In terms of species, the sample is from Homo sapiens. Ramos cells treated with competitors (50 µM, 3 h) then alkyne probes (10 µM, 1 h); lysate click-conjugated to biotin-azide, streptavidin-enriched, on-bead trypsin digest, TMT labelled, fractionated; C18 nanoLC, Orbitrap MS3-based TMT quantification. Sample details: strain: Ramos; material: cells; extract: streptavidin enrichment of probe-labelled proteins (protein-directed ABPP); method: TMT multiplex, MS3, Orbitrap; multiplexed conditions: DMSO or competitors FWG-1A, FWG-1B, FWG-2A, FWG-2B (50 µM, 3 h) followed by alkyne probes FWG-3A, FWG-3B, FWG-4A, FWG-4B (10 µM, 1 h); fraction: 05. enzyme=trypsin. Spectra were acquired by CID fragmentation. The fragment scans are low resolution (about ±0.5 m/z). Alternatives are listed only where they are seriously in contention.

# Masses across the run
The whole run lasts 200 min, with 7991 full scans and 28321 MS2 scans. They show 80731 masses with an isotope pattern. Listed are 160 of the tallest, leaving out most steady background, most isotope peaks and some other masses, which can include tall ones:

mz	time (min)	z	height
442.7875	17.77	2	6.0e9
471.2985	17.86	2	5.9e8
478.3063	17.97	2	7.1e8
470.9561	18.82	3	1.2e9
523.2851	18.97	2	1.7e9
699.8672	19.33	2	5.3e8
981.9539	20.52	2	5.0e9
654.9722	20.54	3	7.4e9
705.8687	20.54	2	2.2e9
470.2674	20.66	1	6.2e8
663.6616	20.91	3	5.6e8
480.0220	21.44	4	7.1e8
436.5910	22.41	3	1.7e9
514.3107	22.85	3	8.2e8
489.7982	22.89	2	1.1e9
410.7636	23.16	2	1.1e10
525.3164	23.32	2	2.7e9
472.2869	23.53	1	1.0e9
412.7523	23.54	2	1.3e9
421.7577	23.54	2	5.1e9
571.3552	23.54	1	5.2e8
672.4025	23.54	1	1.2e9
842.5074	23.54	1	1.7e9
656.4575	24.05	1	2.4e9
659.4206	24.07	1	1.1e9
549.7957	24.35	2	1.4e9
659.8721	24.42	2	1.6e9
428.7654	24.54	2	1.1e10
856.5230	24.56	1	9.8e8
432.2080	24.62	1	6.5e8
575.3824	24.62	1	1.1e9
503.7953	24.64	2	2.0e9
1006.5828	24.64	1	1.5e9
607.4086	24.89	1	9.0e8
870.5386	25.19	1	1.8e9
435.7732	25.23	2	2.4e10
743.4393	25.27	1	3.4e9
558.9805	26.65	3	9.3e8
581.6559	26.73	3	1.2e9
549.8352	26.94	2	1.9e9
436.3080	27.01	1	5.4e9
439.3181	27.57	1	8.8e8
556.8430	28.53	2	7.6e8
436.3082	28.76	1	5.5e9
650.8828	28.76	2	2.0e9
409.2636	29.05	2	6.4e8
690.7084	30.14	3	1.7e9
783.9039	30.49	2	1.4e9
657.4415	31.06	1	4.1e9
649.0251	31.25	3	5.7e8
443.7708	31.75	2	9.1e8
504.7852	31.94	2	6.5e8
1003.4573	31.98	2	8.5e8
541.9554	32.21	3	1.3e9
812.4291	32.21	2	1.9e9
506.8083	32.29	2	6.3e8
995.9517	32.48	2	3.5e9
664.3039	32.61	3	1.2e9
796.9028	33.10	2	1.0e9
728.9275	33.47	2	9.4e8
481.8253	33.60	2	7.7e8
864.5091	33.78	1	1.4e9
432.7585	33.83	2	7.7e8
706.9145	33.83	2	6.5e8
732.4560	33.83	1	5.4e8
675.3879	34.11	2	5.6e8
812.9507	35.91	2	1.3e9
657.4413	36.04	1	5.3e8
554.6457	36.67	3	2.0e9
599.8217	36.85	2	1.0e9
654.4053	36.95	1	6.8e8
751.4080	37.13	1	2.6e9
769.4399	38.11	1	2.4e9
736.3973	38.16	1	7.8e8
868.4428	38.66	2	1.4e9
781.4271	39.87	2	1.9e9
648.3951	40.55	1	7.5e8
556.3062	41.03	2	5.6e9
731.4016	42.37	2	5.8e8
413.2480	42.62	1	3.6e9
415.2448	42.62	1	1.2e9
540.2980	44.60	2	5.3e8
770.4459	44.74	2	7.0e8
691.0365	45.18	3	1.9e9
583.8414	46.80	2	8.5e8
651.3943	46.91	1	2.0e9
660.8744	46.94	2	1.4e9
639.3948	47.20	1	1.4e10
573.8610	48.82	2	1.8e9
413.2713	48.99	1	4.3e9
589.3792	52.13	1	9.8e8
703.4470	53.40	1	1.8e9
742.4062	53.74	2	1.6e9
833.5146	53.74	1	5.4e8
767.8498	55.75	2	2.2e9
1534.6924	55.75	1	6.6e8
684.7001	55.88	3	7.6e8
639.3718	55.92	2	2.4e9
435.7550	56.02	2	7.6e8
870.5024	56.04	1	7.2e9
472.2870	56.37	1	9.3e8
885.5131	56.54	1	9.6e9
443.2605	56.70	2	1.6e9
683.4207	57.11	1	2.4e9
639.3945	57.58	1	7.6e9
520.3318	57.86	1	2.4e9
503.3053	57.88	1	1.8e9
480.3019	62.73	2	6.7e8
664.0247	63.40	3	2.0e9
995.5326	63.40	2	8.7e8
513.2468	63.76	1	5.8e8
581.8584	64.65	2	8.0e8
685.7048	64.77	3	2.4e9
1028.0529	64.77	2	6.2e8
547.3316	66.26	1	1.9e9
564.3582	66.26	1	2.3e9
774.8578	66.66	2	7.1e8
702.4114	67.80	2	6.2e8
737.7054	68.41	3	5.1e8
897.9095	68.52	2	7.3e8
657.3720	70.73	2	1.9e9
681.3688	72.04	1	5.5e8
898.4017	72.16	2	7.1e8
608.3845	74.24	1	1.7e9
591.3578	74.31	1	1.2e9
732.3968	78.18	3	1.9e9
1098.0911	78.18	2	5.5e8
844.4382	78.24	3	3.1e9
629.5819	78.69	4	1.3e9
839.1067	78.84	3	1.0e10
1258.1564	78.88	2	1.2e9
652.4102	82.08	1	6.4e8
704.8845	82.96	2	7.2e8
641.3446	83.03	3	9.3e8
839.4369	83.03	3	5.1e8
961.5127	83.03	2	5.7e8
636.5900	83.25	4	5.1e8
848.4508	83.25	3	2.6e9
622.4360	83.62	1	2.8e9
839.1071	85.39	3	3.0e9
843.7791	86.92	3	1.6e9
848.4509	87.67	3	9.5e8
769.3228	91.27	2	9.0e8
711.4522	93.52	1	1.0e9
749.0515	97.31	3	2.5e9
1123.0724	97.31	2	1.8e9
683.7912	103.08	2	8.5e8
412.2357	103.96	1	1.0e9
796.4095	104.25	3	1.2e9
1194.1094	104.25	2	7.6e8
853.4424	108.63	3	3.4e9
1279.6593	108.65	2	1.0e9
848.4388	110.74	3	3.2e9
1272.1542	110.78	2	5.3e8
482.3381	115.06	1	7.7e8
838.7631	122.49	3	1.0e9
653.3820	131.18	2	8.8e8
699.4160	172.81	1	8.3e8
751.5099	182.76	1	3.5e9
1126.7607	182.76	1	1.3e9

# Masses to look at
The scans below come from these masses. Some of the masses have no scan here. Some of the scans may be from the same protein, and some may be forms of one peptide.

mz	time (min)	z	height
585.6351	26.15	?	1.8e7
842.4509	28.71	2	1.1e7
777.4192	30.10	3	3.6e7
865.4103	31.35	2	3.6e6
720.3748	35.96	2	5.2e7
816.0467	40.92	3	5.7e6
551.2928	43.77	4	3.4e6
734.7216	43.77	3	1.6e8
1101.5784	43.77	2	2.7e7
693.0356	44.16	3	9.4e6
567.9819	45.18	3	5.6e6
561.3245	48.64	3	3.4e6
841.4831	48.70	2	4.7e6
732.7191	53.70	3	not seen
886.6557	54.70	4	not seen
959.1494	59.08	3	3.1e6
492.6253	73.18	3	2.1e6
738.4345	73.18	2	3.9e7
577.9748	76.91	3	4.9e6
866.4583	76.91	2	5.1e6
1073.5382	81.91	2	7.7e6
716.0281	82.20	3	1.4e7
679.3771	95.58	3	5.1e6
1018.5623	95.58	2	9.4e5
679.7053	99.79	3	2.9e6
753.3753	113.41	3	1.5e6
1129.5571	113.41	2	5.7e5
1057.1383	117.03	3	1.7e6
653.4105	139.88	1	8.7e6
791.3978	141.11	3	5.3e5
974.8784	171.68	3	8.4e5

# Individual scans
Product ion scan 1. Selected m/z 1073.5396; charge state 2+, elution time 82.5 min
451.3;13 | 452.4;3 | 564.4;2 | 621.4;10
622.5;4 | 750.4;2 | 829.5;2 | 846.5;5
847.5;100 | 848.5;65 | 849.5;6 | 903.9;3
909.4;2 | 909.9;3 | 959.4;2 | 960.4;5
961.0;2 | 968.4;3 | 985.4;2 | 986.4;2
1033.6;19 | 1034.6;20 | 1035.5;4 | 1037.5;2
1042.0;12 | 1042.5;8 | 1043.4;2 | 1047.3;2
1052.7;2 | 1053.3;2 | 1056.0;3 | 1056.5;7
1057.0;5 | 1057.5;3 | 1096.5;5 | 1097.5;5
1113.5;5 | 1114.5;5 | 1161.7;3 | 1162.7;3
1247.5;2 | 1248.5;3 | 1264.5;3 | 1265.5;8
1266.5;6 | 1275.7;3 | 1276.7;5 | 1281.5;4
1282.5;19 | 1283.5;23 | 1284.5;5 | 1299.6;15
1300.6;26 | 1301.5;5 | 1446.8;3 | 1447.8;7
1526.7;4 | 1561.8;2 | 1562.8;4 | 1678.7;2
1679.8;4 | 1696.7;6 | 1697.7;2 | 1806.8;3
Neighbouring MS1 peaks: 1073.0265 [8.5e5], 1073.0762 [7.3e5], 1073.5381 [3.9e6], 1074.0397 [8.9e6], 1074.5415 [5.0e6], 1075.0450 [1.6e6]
Interpretation: NLIDEDGNNQWPEGLK[TMTpro], secure
Source protein: Importin-5 (IPO5, O00410)
Peak identities:
451.3 → y1
452.4 → y1 13C
564.4 → y2
621.4 → y3
622.5 → y3 13C
750.4 → y4
829.5 → y5-H2O
847.5 → y5
848.5 → y5 13C
968.4 → b9-NH3
985.4 → b9
1033.6 → y6
1096.5 → b10-NH3
1113.5 → b10
1161.7 → y7
1275.7 → y8
1281.5 → b11-H2O
1282.5 → b11-NH3
1299.6 → b11
1446.8 → y10
1561.8 → y11
1678.7 → b15-NH3

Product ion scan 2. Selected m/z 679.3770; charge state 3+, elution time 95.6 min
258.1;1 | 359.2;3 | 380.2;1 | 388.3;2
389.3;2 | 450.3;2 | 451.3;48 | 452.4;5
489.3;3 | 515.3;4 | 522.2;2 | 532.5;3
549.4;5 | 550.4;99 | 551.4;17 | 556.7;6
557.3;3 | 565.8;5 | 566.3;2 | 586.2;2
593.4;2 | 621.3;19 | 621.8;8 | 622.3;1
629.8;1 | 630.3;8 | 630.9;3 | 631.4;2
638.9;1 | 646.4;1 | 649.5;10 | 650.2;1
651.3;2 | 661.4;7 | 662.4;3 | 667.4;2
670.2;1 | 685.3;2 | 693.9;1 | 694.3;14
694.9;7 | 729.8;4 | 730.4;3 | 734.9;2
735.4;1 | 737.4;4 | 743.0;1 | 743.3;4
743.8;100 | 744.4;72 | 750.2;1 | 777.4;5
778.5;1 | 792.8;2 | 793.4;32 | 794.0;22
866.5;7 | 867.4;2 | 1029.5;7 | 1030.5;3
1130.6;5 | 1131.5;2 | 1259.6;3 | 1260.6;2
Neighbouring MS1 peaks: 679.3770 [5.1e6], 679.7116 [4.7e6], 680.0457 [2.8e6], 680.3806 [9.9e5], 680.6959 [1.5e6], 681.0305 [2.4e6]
Interpretation: [TMTpro]-EGFVEYTEQVVK[TMTpro], secure
Source protein: Importin-5 (IPO5, O00410) (or a close relative)
Peak identities:
451.3 → y1
452.4 → y1 13C
515.3 → b6^2+
532.5 → y2-H2O
550.4 → y2
551.4 → y2 13C
556.7 → b7-H2O^2+
565.8 → b7^2+
621.3 → b8-H2O^2+ or b3-NH3
630.3 → b8^2+
649.5 → y3
694.3 → b9^2+
734.9 → b10-H2O^2+
737.4 → b4
743.8 → b10^2+
777.4 → y4
778.5 → y4 13C
793.4 → b11^2+
866.5 → b5
867.4 → b5 13C
1029.5 → b6
1030.5 → b6 13C
1130.6 → b7
1131.5 → b7 13C
1259.6 → b8
1260.6 → b8 13C

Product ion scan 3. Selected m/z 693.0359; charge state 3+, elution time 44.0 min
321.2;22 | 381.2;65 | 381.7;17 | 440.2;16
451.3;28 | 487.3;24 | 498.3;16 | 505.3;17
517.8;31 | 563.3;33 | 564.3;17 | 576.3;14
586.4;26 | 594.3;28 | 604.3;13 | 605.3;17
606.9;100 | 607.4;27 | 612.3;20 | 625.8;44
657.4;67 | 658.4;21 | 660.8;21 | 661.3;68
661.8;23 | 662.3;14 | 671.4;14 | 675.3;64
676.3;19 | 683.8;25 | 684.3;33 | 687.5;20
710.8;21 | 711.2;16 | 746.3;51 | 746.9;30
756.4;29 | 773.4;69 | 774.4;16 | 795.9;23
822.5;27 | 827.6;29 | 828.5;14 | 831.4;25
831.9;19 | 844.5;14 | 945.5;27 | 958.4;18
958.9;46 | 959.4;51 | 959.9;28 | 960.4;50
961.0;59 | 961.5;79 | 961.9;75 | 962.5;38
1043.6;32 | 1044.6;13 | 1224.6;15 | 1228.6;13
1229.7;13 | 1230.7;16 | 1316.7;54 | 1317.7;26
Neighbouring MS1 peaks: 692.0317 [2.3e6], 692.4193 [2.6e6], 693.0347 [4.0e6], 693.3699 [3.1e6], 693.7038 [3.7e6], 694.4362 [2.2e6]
Interpretation: [TMTpro]-GRQDGSESEAVAVALAGR, probable
Source protein: Rho GTPase-activating protein 45 (ARHGAP45, Q92619)
Peak identities:
381.2 → b4^2+
487.3 → y5
517.8 → b7^2+
586.4 → y6
625.8 → b9^2+
657.4 → y7
658.4 → y7 13C
661.3 → b10^2+
710.8 → b11^2+
746.3 → b12^2+
756.4 → y8
795.9 → b13^2+
822.5 → b14-H2O^2+
827.6 → y9
828.5 → y9 13C
831.4 → b14^2+
1043.6 → y11
1044.6 → y11 13C
1316.7 → y14
1317.7 → y14 13C

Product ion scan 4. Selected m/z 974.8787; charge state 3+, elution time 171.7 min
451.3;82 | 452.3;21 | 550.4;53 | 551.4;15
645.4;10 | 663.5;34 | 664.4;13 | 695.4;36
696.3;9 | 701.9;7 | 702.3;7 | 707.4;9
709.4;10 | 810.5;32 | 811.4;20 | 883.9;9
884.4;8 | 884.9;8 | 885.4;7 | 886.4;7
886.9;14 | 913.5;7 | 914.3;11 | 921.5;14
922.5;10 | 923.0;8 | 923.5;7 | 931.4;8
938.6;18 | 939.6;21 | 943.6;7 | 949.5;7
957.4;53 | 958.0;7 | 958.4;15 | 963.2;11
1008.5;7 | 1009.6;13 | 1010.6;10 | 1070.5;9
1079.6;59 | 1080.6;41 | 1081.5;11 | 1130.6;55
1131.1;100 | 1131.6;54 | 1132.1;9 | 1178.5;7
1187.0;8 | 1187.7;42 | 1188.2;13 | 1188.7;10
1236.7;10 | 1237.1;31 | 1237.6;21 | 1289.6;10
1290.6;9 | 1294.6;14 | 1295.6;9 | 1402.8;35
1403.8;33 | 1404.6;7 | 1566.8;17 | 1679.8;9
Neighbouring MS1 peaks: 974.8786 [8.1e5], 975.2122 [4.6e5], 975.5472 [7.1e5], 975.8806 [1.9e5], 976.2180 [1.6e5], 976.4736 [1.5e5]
Interpretation: [TMTpro]-YNLPESAPLIYNSFAQFLVK[TMTpro], secure
Source protein: 5'-nucleotidase domain-containing protein 1 (NT5DC1, Q5TFE4)
Peak identities:
451.3 → y1
452.3 → y1 13C
550.4 → y2
551.4 → y2 13C
645.4 → y3-H2O or b9^2+
663.5 → y3
664.4 → y3 13C
695.4 → b3
696.3 → b3 13C
701.9 → b10^2+
810.5 → y4
811.4 → y4 13C
883.9 → b13^2+
913.5 → y13-H2O^2+
921.5 → b5
923.0 → y13^2+
938.6 → y5
957.4 → b14^2+
1008.5 → b6
1009.6 → y6
1010.6 → y6 13C
1079.6 → b7
1080.6 → b7 13C
1131.1 → b17^2+
1187.0 → b18^2+
1237.1 → b19^2+
1289.6 → b9
1290.6 → b9 13C
1402.8 → b10
1403.8 → b10 13C
1679.8 → b12

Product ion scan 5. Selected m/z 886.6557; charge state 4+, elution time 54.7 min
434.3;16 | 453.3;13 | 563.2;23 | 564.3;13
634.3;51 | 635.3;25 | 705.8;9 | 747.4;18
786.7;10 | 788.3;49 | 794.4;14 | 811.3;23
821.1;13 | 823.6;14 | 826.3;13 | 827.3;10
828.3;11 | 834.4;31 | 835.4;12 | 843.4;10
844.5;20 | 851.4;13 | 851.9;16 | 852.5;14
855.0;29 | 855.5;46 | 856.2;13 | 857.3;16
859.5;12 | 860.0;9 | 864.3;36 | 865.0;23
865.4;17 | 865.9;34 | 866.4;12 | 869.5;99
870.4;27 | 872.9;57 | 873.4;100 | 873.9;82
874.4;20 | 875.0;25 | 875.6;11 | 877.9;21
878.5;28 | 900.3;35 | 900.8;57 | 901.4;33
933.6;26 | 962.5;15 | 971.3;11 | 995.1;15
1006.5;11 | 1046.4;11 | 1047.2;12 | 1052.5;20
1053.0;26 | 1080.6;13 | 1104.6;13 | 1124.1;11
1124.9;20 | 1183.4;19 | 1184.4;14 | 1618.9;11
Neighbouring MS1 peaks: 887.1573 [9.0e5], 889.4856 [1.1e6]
Interpretation: SSSQPSSC[Carbamidomethyl]C[Carbamidomethyl]SDPSK[TMTpro]PGGNVEGATQSLAEQMR, probable
Source protein: Sequestosome-1 (SQSTM1, Q13501)
Peak identities:
434.3 → y3
563.2 → y4
634.3 → y5
635.3 → y5 13C
747.4 → y6
821.1 → b8
826.3 → y21^3+
834.4 → y7
835.4 → y7 13C
855.5 → y22^3+
873.4 → y17^2+
900.8 → b14^2+
962.5 → y8
1052.5 → y27^3+
1183.4 → b11
1184.4 → b11 13C

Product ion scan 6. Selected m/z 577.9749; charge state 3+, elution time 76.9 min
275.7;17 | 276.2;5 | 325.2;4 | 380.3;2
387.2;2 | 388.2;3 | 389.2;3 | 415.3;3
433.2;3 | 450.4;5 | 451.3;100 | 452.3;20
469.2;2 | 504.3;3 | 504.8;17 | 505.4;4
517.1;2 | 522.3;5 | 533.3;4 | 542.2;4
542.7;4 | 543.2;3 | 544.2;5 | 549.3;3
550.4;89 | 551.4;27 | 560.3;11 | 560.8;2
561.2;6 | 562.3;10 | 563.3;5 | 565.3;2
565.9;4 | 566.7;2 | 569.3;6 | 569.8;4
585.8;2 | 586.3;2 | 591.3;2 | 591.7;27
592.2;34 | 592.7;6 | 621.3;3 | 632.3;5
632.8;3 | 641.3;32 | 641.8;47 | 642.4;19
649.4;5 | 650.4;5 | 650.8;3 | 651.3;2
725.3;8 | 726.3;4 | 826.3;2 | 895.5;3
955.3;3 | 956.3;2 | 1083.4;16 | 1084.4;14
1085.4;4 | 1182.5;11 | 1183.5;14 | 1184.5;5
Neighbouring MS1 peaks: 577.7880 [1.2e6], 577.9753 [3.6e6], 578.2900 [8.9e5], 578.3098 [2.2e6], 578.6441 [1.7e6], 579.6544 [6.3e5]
Relative to scan 2, the neutral mass is about 304.21 Da lighter. The peaks in common include that scan's y1, y2 and y3. Shifted by that mass: scan 2's b4 to 433.2, b5 to 562.3, b6 to 725.3, b7 to 826.3, b8 to 955.3.
Interpretation: EGFVEYTEQVVK[TMTpro], secure
Source protein: Importin-5 (IPO5, O00410) (or a close relative)
Peak identities:
275.7 → y2^2+
325.2 → y3^2+
389.2 → y4^2+
433.2 → b4
451.3 → y1
452.3 → y1 13C
504.8 → y6^2+
542.2 → b9^2+
544.2 → b5-H2O
550.4 → y2
551.4 → y2 13C
562.3 → b5
563.3 → b5 13C
585.8 → y7^2+
592.2 → b10^2+
641.8 → b11^2+
649.4 → y3
650.4 → y8^2+
725.3 → b6
726.3 → b6 13C
826.3 → b7
955.3 → b8
956.3 → b8 13C
1083.4 → b9
1084.4 → b9 13C
1182.5 → b10

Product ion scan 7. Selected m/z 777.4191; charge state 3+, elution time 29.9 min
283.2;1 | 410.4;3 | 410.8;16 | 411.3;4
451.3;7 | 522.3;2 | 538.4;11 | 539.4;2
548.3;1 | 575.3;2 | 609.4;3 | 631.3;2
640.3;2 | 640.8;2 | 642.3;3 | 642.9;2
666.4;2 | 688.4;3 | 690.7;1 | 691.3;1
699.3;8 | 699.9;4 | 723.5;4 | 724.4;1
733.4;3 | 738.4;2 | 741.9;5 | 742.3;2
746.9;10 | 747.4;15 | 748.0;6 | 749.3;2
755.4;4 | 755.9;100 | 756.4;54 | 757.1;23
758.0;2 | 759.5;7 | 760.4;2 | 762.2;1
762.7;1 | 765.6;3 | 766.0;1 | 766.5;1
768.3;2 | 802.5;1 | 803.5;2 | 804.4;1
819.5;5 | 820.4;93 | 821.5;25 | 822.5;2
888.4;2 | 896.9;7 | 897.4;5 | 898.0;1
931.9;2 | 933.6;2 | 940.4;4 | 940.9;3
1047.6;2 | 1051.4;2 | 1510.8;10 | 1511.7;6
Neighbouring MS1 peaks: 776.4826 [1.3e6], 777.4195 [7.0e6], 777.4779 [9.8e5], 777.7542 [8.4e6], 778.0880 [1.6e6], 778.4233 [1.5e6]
Interpretation: K[TMTpro]QAEETYENIPGQSK[TMTpro], favoured; or [TMTpro]-KQAEETYENIPGQSK[TMTpro], outside chance
Positional isomers that this scan does not fully resolve.
Source protein: Importin-5 (IPO5, O00410)
Peak identities (best match):
410.8 → y5^2+
451.3 → y1
538.4 → y2
539.4 → y2 13C
642.3 → b8^2+
699.3 → b9^2+
723.5 → y4
724.4 → y4 13C
733.4 → a4
746.9 → b10-H2O^2+
755.9 → b10^2+
820.4 → y5
821.5 → y5 13C
896.9 → b13^2+
1047.6 → y7
1510.8 → b10
1511.7 → b10 13C

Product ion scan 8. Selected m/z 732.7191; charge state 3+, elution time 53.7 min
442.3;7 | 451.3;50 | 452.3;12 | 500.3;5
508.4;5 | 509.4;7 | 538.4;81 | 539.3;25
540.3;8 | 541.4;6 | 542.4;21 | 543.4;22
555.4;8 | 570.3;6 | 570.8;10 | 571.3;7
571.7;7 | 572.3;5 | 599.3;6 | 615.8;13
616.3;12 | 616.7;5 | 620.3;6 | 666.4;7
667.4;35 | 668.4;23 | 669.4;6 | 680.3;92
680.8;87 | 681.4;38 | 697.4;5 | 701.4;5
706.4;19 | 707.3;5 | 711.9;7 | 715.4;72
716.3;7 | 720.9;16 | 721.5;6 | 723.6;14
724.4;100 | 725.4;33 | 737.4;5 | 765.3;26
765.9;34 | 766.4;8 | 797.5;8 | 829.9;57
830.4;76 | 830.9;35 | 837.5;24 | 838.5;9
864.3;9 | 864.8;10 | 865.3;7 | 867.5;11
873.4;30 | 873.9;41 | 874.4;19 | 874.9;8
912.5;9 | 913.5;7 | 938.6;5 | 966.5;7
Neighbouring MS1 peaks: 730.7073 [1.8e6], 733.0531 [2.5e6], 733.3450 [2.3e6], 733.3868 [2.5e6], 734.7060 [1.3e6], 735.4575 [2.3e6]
Interpretation: [TMTpro]-HILEDSC[Carbamidomethyl]AELGESK[TMTpro], secure
Source protein: Splicing regulator SDE2 (SDE2, Q6IQ49)
Peak identities:
442.3 → b1
451.3 → y1
452.3 → y1 13C
500.3 → b6^2+
538.4 → y2
539.3 → y2 13C
555.4 → b2
599.3 → y8^2+
615.8 → b8^2+
667.4 → y3
680.3 → b9^2+
706.4 → y4-H2O
707.3 → y4-H2O 13C
724.4 → y4
725.4 → y4 13C
765.9 → b11^2+
797.5 → b4
830.4 → b12^2+
837.5 → y5
838.5 → y5 13C
873.9 → b13^2+
912.5 → b5
966.5 → y6

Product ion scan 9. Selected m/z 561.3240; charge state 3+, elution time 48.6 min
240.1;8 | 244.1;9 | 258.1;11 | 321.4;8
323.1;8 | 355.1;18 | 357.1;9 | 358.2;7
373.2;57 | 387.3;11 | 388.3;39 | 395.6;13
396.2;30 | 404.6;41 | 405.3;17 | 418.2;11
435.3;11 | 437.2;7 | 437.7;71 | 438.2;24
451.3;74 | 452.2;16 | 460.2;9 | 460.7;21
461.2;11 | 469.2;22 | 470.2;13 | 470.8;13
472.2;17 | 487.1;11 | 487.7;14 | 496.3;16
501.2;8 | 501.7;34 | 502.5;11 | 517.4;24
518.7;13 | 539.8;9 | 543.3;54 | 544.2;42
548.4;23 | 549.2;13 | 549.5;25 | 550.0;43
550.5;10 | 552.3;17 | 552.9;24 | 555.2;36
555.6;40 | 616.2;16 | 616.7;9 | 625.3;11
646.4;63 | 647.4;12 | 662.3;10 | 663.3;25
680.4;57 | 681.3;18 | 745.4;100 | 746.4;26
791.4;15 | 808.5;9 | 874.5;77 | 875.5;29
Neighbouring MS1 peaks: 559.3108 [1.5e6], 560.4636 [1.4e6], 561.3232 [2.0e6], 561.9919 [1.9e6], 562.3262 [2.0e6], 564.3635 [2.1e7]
Interpretation: [TMTpro]-IVEVEQDNK[TMTpro], secure
Source protein: Rho GTPase-activating protein 45 (ARHGAP45, Q92619)
Peak identities:
373.2 → b4^2+
404.6 → y4^2+
418.2 → b1
437.7 → b5^2+
451.3 → y1
452.2 → y1 13C
469.2 → y5^2+
501.7 → b6^2+
517.4 → b2
518.7 → y6^2+
548.4 → y2-NH3
555.6 → p-H2O^3+
646.4 → b3
647.4 → b3 13C
680.4 → y3
681.3 → y3 13C
745.4 → b4
746.4 → b4 13C
791.4 → y4-NH3
808.5 → y4
874.5 → b5
875.5 → b5 13C

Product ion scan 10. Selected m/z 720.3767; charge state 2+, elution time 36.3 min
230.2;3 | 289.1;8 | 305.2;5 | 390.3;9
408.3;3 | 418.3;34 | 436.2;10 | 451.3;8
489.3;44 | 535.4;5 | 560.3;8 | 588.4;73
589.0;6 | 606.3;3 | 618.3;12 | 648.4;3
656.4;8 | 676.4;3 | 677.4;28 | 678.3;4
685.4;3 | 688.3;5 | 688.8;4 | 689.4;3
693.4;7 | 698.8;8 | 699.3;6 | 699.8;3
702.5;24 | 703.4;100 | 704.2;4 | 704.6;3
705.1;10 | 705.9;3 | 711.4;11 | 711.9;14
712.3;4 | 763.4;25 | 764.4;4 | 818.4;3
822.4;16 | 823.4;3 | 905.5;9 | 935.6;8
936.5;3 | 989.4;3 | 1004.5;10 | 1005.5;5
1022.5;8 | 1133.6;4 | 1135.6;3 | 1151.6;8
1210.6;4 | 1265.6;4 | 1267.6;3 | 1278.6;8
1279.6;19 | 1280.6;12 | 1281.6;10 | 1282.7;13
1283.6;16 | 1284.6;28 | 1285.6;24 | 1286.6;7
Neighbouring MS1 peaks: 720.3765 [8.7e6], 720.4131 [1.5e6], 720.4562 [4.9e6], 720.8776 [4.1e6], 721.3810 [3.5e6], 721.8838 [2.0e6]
Interpretation: [TMTpro]-MVSAEISENR, secure
Source protein: Splicing regulator SDE2 (SDE2, Q6IQ49)
Peak identities:
289.1 → y2
408.3 → a1
418.3 → y3
436.2 → b1
535.4 → b2
618.3 → y5
676.4 → b4-NH3
693.4 → b4
711.4 → p-H2O^2+
818.4 → y7
822.4 → b5
823.4 → b5 13C
905.5 → y8
935.6 → b6
936.5 → b6 13C
1004.5 → y9
1005.5 → y9 13C
1022.5 → b7
1133.6 → b8-H2O
1151.6 → b8
1265.6 → b9

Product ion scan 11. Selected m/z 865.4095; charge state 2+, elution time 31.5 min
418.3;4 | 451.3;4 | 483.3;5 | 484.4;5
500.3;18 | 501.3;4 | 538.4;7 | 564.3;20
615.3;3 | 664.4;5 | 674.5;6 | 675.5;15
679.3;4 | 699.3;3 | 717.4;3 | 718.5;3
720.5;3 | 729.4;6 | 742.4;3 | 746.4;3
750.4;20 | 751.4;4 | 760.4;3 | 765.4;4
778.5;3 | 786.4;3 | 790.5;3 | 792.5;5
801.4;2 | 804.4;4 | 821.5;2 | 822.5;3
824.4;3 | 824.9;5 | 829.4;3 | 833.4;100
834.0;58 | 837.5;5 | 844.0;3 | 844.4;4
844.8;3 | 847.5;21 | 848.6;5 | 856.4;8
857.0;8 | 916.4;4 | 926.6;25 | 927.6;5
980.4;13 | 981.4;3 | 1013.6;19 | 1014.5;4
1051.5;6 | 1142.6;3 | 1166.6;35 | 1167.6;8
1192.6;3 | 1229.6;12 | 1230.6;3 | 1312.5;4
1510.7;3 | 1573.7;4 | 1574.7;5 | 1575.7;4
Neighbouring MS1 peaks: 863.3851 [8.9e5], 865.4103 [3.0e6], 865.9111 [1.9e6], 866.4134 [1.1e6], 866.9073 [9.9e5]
Interpretation: [TMTpro]-LC[Carbamidomethyl]GDTSLN[Deamidated]NM[Oxidation]QR, uncertain
Source protein: Importin-5 (IPO5, O00410), if the peptide is right
Peak identities:
418.3 → b1
564.3 → y4
679.3 → y5
750.4 → b4
751.4 → b4 13C
792.5 → y6
833.4 → b5-H2O
980.4 → y8
981.4 → y8 13C
1051.5 → b7
1166.6 → b8
1167.6 → b8 13C
1312.5 → y11

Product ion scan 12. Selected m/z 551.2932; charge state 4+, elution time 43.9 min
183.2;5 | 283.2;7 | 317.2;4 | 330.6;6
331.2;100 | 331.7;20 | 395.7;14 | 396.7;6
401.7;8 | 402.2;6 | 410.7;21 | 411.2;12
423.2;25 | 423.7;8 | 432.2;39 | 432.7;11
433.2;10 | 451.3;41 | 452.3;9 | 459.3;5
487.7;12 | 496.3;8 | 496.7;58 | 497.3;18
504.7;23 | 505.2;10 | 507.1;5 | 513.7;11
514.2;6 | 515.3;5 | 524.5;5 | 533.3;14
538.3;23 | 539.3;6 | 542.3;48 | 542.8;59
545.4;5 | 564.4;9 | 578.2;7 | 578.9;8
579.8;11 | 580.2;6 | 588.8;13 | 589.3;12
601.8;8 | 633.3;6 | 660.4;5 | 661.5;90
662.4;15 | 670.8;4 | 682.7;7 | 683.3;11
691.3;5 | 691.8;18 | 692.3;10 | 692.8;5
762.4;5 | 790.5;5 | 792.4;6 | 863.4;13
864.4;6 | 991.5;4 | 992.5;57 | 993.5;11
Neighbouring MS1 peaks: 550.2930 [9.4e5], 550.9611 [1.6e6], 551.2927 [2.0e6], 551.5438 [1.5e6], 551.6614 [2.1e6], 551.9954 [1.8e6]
Interpretation: [TMTpro]-QAEETYENIPGQSK[TMTpro], secure
Source protein: Importin-5 (IPO5, O00410)
Peak identities:
410.7 → y5^2+
432.2 → b5^2+
451.3 → y1
452.3 → y1 13C
524.5 → y7^2+
538.3 → y2
539.3 → y2 13C
578.2 → b7^2+
579.8 → y8-H2O^2+
588.8 → y8^2+
633.3 → b3
661.5 → y9-H2O^2+
691.8 → b9^2+
762.4 → b4
863.4 → b5
864.4 → b5 13C

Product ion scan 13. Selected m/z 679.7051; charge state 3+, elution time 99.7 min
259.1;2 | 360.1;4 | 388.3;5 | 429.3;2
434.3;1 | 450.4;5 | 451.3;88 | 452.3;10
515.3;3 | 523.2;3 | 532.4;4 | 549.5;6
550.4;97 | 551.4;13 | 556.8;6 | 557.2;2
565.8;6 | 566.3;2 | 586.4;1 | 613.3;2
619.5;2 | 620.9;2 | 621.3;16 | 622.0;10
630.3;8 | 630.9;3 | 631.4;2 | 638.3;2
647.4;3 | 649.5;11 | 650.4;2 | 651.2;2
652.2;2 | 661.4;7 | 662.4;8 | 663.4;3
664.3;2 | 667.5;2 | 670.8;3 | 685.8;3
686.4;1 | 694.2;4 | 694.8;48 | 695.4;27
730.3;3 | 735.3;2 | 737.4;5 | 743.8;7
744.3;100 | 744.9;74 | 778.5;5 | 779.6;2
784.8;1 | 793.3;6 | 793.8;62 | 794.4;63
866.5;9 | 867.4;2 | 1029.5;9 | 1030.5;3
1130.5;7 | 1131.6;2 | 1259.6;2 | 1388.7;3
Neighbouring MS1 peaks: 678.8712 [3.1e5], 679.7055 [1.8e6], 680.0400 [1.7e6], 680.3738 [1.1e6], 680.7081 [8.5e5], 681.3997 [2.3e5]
Relative to scan 2, this peptide measures about 0.98 Da heavier. Shared peaks include that scan's b7^2+, b8, b8^2+, b9^2+, b11^2+, y1, y2 and y3.
Interpretation: [TMTpro]-EGFVEYTEQ[Deamidated]VVK[TMTpro], secure
Source protein: Importin-5 (IPO5, O00410) (or a close relative)
Peak identities:
451.3 → y1
452.3 → y1 13C
515.3 → b6^2+
532.4 → y2-H2O
550.4 → y2
551.4 → y2 13C
556.8 → b7-H2O^2+
565.8 → b7^2+
621.3 → b8-H2O^2+ or b3-NH3
630.3 → b8^2+
649.5 → y3
650.4 → y3 13C
685.8 → b9-H2O^2+
694.8 → b9^2+
737.4 → b4
744.3 → b10^2+
778.5 → y4
779.6 → y4 13C
793.8 → b11^2+
866.5 → b5
867.4 → b5 13C
1029.5 → b6
1030.5 → b6 13C
1130.5 → b7
1131.6 → b7 13C
1259.6 → b8
1388.7 → b9

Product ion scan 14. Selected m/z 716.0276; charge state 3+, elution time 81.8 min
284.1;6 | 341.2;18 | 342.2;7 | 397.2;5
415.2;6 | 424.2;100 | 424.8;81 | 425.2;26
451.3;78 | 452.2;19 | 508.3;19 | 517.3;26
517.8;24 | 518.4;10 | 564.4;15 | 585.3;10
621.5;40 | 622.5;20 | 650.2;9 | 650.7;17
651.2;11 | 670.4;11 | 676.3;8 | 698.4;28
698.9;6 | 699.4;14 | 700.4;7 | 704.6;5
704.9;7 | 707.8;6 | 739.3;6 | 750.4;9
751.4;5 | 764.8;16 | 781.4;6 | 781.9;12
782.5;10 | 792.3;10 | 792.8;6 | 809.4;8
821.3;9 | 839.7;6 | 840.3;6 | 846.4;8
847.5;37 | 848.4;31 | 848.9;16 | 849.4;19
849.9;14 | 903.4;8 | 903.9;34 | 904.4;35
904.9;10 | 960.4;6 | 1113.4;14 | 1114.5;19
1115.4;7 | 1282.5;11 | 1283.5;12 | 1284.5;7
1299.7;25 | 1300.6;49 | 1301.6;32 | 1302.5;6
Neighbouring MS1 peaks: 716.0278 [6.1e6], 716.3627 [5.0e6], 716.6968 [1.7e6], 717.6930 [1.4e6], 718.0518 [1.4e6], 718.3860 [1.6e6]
Same neutral mass as scan 1, in a different charge state. Shared peaks include scan 1's b10, b11, y1, y2, y3, y4 and y5.
Interpretation: NLIDEDGNNQWPEGLK[TMTpro], secure
Source protein: Importin-5 (IPO5, O00410)
Peak identities:
341.2 → b3
424.2 → y5^2+
451.3 → y1
452.2 → y1 13C
517.3 → y6^2+
564.4 → y2
585.3 → b5
621.5 → y3
622.5 → y3 13C
650.7 → b11^2+
698.9 → b12^2+
739.3 → b7-H2O
750.4 → y4
751.4 → y4 13C
781.9 → y11^2+
792.3 → b14^2+
846.4 → y12^2+
847.5 → y5
848.9 → b15^2+
903.9 → y13^2+
1113.4 → b10
1282.5 → b11-NH3
1299.7 → b11

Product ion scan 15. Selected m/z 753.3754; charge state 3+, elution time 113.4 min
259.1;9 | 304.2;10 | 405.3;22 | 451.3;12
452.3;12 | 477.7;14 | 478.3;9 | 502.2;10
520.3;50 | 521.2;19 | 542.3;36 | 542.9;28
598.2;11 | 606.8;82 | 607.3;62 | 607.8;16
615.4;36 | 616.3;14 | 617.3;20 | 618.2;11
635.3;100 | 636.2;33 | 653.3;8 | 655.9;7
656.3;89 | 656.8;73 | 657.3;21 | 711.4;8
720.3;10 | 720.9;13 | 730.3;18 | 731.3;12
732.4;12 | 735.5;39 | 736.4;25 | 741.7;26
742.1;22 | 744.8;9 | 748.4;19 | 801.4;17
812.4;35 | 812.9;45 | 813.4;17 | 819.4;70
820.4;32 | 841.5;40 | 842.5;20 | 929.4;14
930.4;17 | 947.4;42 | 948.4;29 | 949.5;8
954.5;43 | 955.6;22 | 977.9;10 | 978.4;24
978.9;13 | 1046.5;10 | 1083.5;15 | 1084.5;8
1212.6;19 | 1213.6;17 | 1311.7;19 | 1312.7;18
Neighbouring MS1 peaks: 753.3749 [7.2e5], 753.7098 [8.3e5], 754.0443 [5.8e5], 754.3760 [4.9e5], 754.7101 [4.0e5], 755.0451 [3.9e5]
Interpretation: [TMTpro]-FYPEIEEVQALDDTER, secure
Source protein: Deoxyuridine 5'-triphosphate nucleotidohydrolase, mitochondrial (DUT, P33316)
Peak identities:
304.2 → y2
405.3 → y3
452.3 → b1
502.2 → y4-H2O
520.3 → y4
521.2 → y4 13C
606.8 → b7^2+
615.4 → b2
616.3 → b2 13C
617.3 → y5-H2O
635.3 → y5
636.2 → y5 13C
653.3 → y11^2+
656.3 → b8^2+
711.4 → b9-H2O^2+
720.3 → b9^2+
730.3 → y6-H2O
748.4 → y6
801.4 → y7-H2O
812.9 → b11^2+
819.4 → y7
820.4 → y7 13C
841.5 → b4
842.5 → b4 13C
930.4 → y8-NH3
947.4 → y8
948.4 → y8 13C
954.5 → b5
955.6 → b5 13C
977.9 → b14^2+
1046.5 → y9
1083.5 → b6
1084.5 → b6 13C
1212.6 → b7
1213.6 → b7 13C
1311.7 → b8
1312.7 → b8 13C

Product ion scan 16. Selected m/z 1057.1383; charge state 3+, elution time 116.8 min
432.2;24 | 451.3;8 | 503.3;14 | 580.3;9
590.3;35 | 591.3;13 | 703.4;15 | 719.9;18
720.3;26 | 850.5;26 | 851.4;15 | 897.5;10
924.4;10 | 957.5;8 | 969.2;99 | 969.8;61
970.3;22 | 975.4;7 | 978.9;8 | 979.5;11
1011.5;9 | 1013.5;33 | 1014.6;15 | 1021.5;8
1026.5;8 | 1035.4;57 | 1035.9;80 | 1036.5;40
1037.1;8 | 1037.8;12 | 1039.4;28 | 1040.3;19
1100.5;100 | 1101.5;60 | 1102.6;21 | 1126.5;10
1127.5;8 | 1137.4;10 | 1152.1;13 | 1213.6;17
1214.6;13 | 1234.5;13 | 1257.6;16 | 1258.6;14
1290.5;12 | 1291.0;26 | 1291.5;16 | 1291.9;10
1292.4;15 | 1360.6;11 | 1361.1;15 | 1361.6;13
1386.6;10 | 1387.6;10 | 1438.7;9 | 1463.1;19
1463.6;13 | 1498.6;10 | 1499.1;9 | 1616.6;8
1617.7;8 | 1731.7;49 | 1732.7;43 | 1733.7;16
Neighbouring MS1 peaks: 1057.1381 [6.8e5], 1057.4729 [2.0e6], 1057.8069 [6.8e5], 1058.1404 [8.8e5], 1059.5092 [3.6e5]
Interpretation: [TMTpro]-TQTDFNDMEDDDPQISYM[Oxidation]ISAWAR, secure
Source protein: Importin-5 (IPO5, O00410)
Peak identities:
432.2 → y3
503.3 → y4
590.3 → y5
591.3 → y5 13C
703.4 → y6
720.3 → y12^2+
850.5 → y7
851.4 → y7 13C
897.5 → b5
969.8 → b14-H2O^2+
978.9 → b14^2+
1011.5 → b6
1013.5 → y8
1014.6 → y8 13C
1026.5 → b15-H2O^2+
1035.9 → b15^2+
1100.5 → y9
1101.5 → y9 13C
1126.5 → b7
1127.5 → b7 13C
1137.4 → y19^2+
1213.6 → y10
1214.6 → y10 13C
1234.5 → b18^2+
1257.6 → b8
1258.6 → b8 13C
1291.0 → b19^2+
1360.6 → b21-H2O^2+
1386.6 → b9
1387.6 → b9 13C
1438.7 → y12
1463.1 → b22^2+
1498.6 → b23^2+
1616.6 → b11
1617.7 → b11 13C
1731.7 → b12
1732.7 → b12 13C

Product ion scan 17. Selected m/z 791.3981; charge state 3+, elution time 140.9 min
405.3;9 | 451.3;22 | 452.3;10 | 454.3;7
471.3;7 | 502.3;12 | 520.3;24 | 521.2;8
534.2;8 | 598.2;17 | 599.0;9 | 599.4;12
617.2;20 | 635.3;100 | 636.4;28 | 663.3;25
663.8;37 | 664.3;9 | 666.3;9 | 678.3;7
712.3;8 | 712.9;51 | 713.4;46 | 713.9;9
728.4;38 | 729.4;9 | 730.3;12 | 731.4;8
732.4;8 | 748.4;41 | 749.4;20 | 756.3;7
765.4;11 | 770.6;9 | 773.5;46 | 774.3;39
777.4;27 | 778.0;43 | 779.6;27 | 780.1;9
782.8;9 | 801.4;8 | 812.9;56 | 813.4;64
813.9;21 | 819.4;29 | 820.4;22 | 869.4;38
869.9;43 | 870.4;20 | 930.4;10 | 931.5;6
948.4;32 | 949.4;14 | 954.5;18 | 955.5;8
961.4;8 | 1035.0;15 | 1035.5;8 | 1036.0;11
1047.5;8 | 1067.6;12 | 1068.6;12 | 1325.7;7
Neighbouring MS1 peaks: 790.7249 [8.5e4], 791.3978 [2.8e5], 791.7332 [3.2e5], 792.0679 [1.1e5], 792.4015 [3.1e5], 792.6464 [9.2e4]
Relative to scan 15, the neutral mass is about 114.07 Da heavier. Recurring here: that scan's y3, y4, y5, y6 and y7. Moved by the same mass, divided by the ion's charge: scan 15's b7^2+ to 663.8 (b8^2+ here), b9^2+ to 777.4 (b10^2+ here), b11^2+ to 869.9 (b12^2+ here), b14^2+ to 1035.0 (b15^2+ here).
Interpretation: [TMTpro]-IFYPEIEEVQ[Deamidated]ALDDTER, secure
Source protein: Deoxyuridine 5'-triphosphate nucleotidohydrolase, mitochondrial (DUT, P33316)
Peak identities:
405.3 → y3
502.3 → y4-H2O
520.3 → y4
521.2 → y4 13C
617.2 → y5-H2O
635.3 → y5
636.4 → y5 13C
663.8 → b8^2+
712.9 → b9^2+
728.4 → b3
729.4 → b3 13C
730.3 → y6-H2O
748.4 → y6
749.4 → y6 13C
765.4 → y13-H2O^2+
777.4 → b10^2+
801.4 → y7-H2O
813.4 → b11^2+
819.4 → y7
869.9 → b12^2+
930.4 → y8-H2O
931.5 → y8-H2O 13C
948.4 → y8
949.4 → y8 13C
954.5 → b5
955.5 → b5 13C
1035.0 → b15^2+
1047.5 → y9
1067.6 → b6
1325.7 → b8

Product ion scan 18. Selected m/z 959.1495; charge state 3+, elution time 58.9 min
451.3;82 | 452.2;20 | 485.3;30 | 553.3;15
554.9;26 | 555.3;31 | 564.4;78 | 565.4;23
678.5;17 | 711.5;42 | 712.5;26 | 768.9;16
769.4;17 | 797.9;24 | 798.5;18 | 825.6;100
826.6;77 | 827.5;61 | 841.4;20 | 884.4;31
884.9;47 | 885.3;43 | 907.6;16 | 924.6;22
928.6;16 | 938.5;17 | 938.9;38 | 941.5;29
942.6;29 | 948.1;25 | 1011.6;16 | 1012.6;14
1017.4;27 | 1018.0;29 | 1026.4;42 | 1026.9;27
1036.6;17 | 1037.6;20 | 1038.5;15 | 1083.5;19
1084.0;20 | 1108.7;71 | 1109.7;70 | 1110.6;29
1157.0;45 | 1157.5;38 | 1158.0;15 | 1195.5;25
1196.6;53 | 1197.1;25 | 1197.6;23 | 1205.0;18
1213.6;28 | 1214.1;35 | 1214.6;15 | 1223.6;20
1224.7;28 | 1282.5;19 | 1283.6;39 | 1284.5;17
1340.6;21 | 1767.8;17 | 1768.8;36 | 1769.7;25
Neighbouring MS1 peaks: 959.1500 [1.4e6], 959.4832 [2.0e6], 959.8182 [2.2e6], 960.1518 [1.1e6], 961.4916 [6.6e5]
Interpretation: AGEARPGPTAESASGPSEDPSVNFLK[TMTpro], secure
Source protein: Sequestosome-1 (SQSTM1, Q13501)
Peak identities:
451.3 → y1
452.2 → y1 13C
485.3 → b5
555.3 → y7^2+
564.4 → y2
565.4 → y2 13C
711.5 → y3
768.9 → y11^2+
825.6 → y4
841.4 → y13^2+
884.9 → b19^2+
907.6 → y5-NH3
924.6 → y5
1011.6 → y6
1026.4 → b22^2+
1037.6 → b11
1038.5 → b11 13C
1108.7 → y7
1157.0 → b24^2+
1196.6 → y21^2+
1223.6 → y8
1282.5 → b14
1767.8 → b19

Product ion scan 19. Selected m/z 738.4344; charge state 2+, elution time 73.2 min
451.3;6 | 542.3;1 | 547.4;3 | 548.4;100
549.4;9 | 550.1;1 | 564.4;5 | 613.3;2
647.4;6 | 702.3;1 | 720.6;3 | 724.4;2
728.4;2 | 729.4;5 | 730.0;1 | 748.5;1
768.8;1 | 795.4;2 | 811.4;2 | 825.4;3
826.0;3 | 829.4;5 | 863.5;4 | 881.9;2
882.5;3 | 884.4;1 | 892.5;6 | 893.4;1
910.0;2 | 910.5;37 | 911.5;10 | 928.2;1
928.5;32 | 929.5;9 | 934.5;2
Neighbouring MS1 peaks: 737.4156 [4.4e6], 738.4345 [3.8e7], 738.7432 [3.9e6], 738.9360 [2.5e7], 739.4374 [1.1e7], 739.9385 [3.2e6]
Interpretation: SLVEIADTVPK[TMTpro], secure
Source protein: Importin-5 (IPO5, O00410) (or a close relative)
Peak identities:
451.3 → y1
542.3 → b5
548.4 → y2
549.4 → y2 13C
613.3 → b6
647.4 → y3
728.4 → b7
729.4 → p-H2O^2+
748.5 → y4
811.4 → b8-H2O
829.4 → b8
863.5 → y5
910.5 → b9-H2O
911.5 → b9-H2O 13C
928.5 → b9
929.5 → b9 13C
934.5 → y6

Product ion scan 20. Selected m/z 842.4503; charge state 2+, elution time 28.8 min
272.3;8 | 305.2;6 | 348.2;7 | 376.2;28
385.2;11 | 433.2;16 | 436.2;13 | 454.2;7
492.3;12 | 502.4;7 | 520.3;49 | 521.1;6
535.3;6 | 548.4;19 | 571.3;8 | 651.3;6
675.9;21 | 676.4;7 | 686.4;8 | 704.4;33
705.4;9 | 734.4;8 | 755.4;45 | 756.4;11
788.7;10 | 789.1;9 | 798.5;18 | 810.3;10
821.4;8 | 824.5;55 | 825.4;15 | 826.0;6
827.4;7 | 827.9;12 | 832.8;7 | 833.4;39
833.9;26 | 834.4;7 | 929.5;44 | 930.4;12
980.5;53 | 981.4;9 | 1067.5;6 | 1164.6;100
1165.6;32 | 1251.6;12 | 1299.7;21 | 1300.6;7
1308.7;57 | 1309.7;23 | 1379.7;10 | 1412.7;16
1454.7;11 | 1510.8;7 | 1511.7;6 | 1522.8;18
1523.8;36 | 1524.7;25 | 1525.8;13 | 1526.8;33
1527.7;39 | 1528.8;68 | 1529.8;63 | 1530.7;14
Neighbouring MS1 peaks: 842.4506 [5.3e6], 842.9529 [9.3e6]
Interpretation: [TMTpro]-AGSPSPQPSGELPR, secure
Source protein: Rho GTPase-activating protein 45 (ARHGAP45, Q92619)
Peak identities:
272.3 → y2
348.2 → a1
376.2 → b1
385.2 → y3
433.2 → b2
492.3 → a3
502.4 → b3-H2O
520.3 → b3
521.1 → b3 13C
571.3 → y5
676.4 → a5
686.4 → b5-H2O
704.4 → b5
705.4 → b5 13C
755.4 → y7
756.4 → y7 13C
833.4 → p-H2O^2+
929.5 → b7
930.4 → b7 13C
980.5 → y9
981.4 → y9 13C
1067.5 → y10
1164.6 → y11
1165.6 → y11 13C
1251.6 → y12
1299.7 → b11
1300.6 → b11 13C
1308.7 → y13
1309.7 → y13 13C
1412.7 → b12

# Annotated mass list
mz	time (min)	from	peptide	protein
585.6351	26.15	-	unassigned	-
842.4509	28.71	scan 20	[TMTpro]-AGSPSPQPSGELPR	ARHGAP45
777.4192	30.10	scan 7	K[TMTpro]QAEETYENIPGQSK[TMTpro] (site uncertain)	IPO5
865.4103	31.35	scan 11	[TMTpro]-LC[Carbamidomethyl]GDTSLN[Deamidated]NM[Oxidation]QR (only a guess)	IPO5, if the peptide is right
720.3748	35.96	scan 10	[TMTpro]-MVSAEISENR	SDE2
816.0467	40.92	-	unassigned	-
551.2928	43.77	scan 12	[TMTpro]-QAEETYENIPGQSK[TMTpro]	IPO5
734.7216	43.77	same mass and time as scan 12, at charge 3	[TMTpro]-QAEETYENIPGQSK[TMTpro]	IPO5
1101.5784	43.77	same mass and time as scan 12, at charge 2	[TMTpro]-QAEETYENIPGQSK[TMTpro]	IPO5
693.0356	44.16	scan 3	[TMTpro]-GRQDGSESEAVAVALAGR	ARHGAP45
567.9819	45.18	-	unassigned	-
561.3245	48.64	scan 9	[TMTpro]-IVEVEQDNK[TMTpro]	ARHGAP45
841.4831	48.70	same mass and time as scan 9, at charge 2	[TMTpro]-IVEVEQDNK[TMTpro]	ARHGAP45
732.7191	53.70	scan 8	[TMTpro]-HILEDSC[Carbamidomethyl]AELGESK[TMTpro]	SDE2
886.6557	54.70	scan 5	SSSQPSSC[Carbamidomethyl]C[Carbamidomethyl]SDPSK[TMTpro]PGGNVEGATQSLAEQMR	SQSTM1
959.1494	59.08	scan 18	AGEARPGPTAESASGPSEDPSVNFLK[TMTpro]	SQSTM1
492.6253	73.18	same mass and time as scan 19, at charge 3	SLVEIADTVPK[TMTpro]	IPO5 (or a close relative)
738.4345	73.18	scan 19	SLVEIADTVPK[TMTpro]	IPO5 (or a close relative)
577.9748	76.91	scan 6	EGFVEYTEQVVK[TMTpro]	IPO5 (or a close relative)
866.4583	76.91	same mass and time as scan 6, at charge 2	EGFVEYTEQVVK[TMTpro]	IPO5 (or a close relative)
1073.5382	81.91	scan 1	NLIDEDGNNQWPEGLK[TMTpro]	IPO5
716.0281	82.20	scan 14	NLIDEDGNNQWPEGLK[TMTpro]	IPO5
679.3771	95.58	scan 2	[TMTpro]-EGFVEYTEQVVK[TMTpro]	IPO5 (or a close relative)
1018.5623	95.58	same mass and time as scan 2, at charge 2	[TMTpro]-EGFVEYTEQVVK[TMTpro]	IPO5 (or a close relative)
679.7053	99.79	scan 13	[TMTpro]-EGFVEYTEQ[Deamidated]VVK[TMTpro]	IPO5 (or a close relative)
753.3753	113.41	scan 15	[TMTpro]-FYPEIEEVQALDDTER	DUT
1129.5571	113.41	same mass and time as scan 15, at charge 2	[TMTpro]-FYPEIEEVQALDDTER	DUT
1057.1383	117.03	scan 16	[TMTpro]-TQTDFNDMEDDDPQISYM[Oxidation]ISAWAR	IPO5
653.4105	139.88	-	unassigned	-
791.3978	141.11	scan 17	[TMTpro]-IFYPEIEEVQ[Deamidated]ALDDTER	DUT
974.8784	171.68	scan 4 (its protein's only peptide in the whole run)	[TMTpro]-YNLPESAPLIYNSFAQFLVK[TMTpro]	NT5DC1 (rests on one peptide)

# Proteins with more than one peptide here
- Scans 1, 2, 6, 7, 12, 13, 14, 16 and 19: 6 peptides of Importin-5 (IPO5, O00410). These scans cover residues 27-41, 119-134, 239-249, 587-610 and 694-705 of its 1097 residues. 2 of the peptides could also come from a close relative. Scan 11 may belong here too.
- Scans 3, 9 and 20: 3 peptides of Rho GTPase-activating protein 45 (ARHGAP45, Q92619). These scans cover residues 21-34, 873-890 and 916-924 of its 1136 residues.
- Scans 5 and 18: 2 peptides of Sequestosome-1 (SQSTM1, Q13501). These scans cover residues 213-238 and 282-312 of its 440 residues.
- Scans 8 and 10: 2 peptides of Splicing regulator SDE2 (SDE2, Q6IQ49). These scans cover residues 182-191 and 292-305 of its 451 residues.
- Scans 15 and 17: 2 peptides of Deoxyuridine 5'-triphosphate nucleotidohydrolase, mitochondrial (DUT, P33316). These scans cover residues 225-241 of its 252 residues.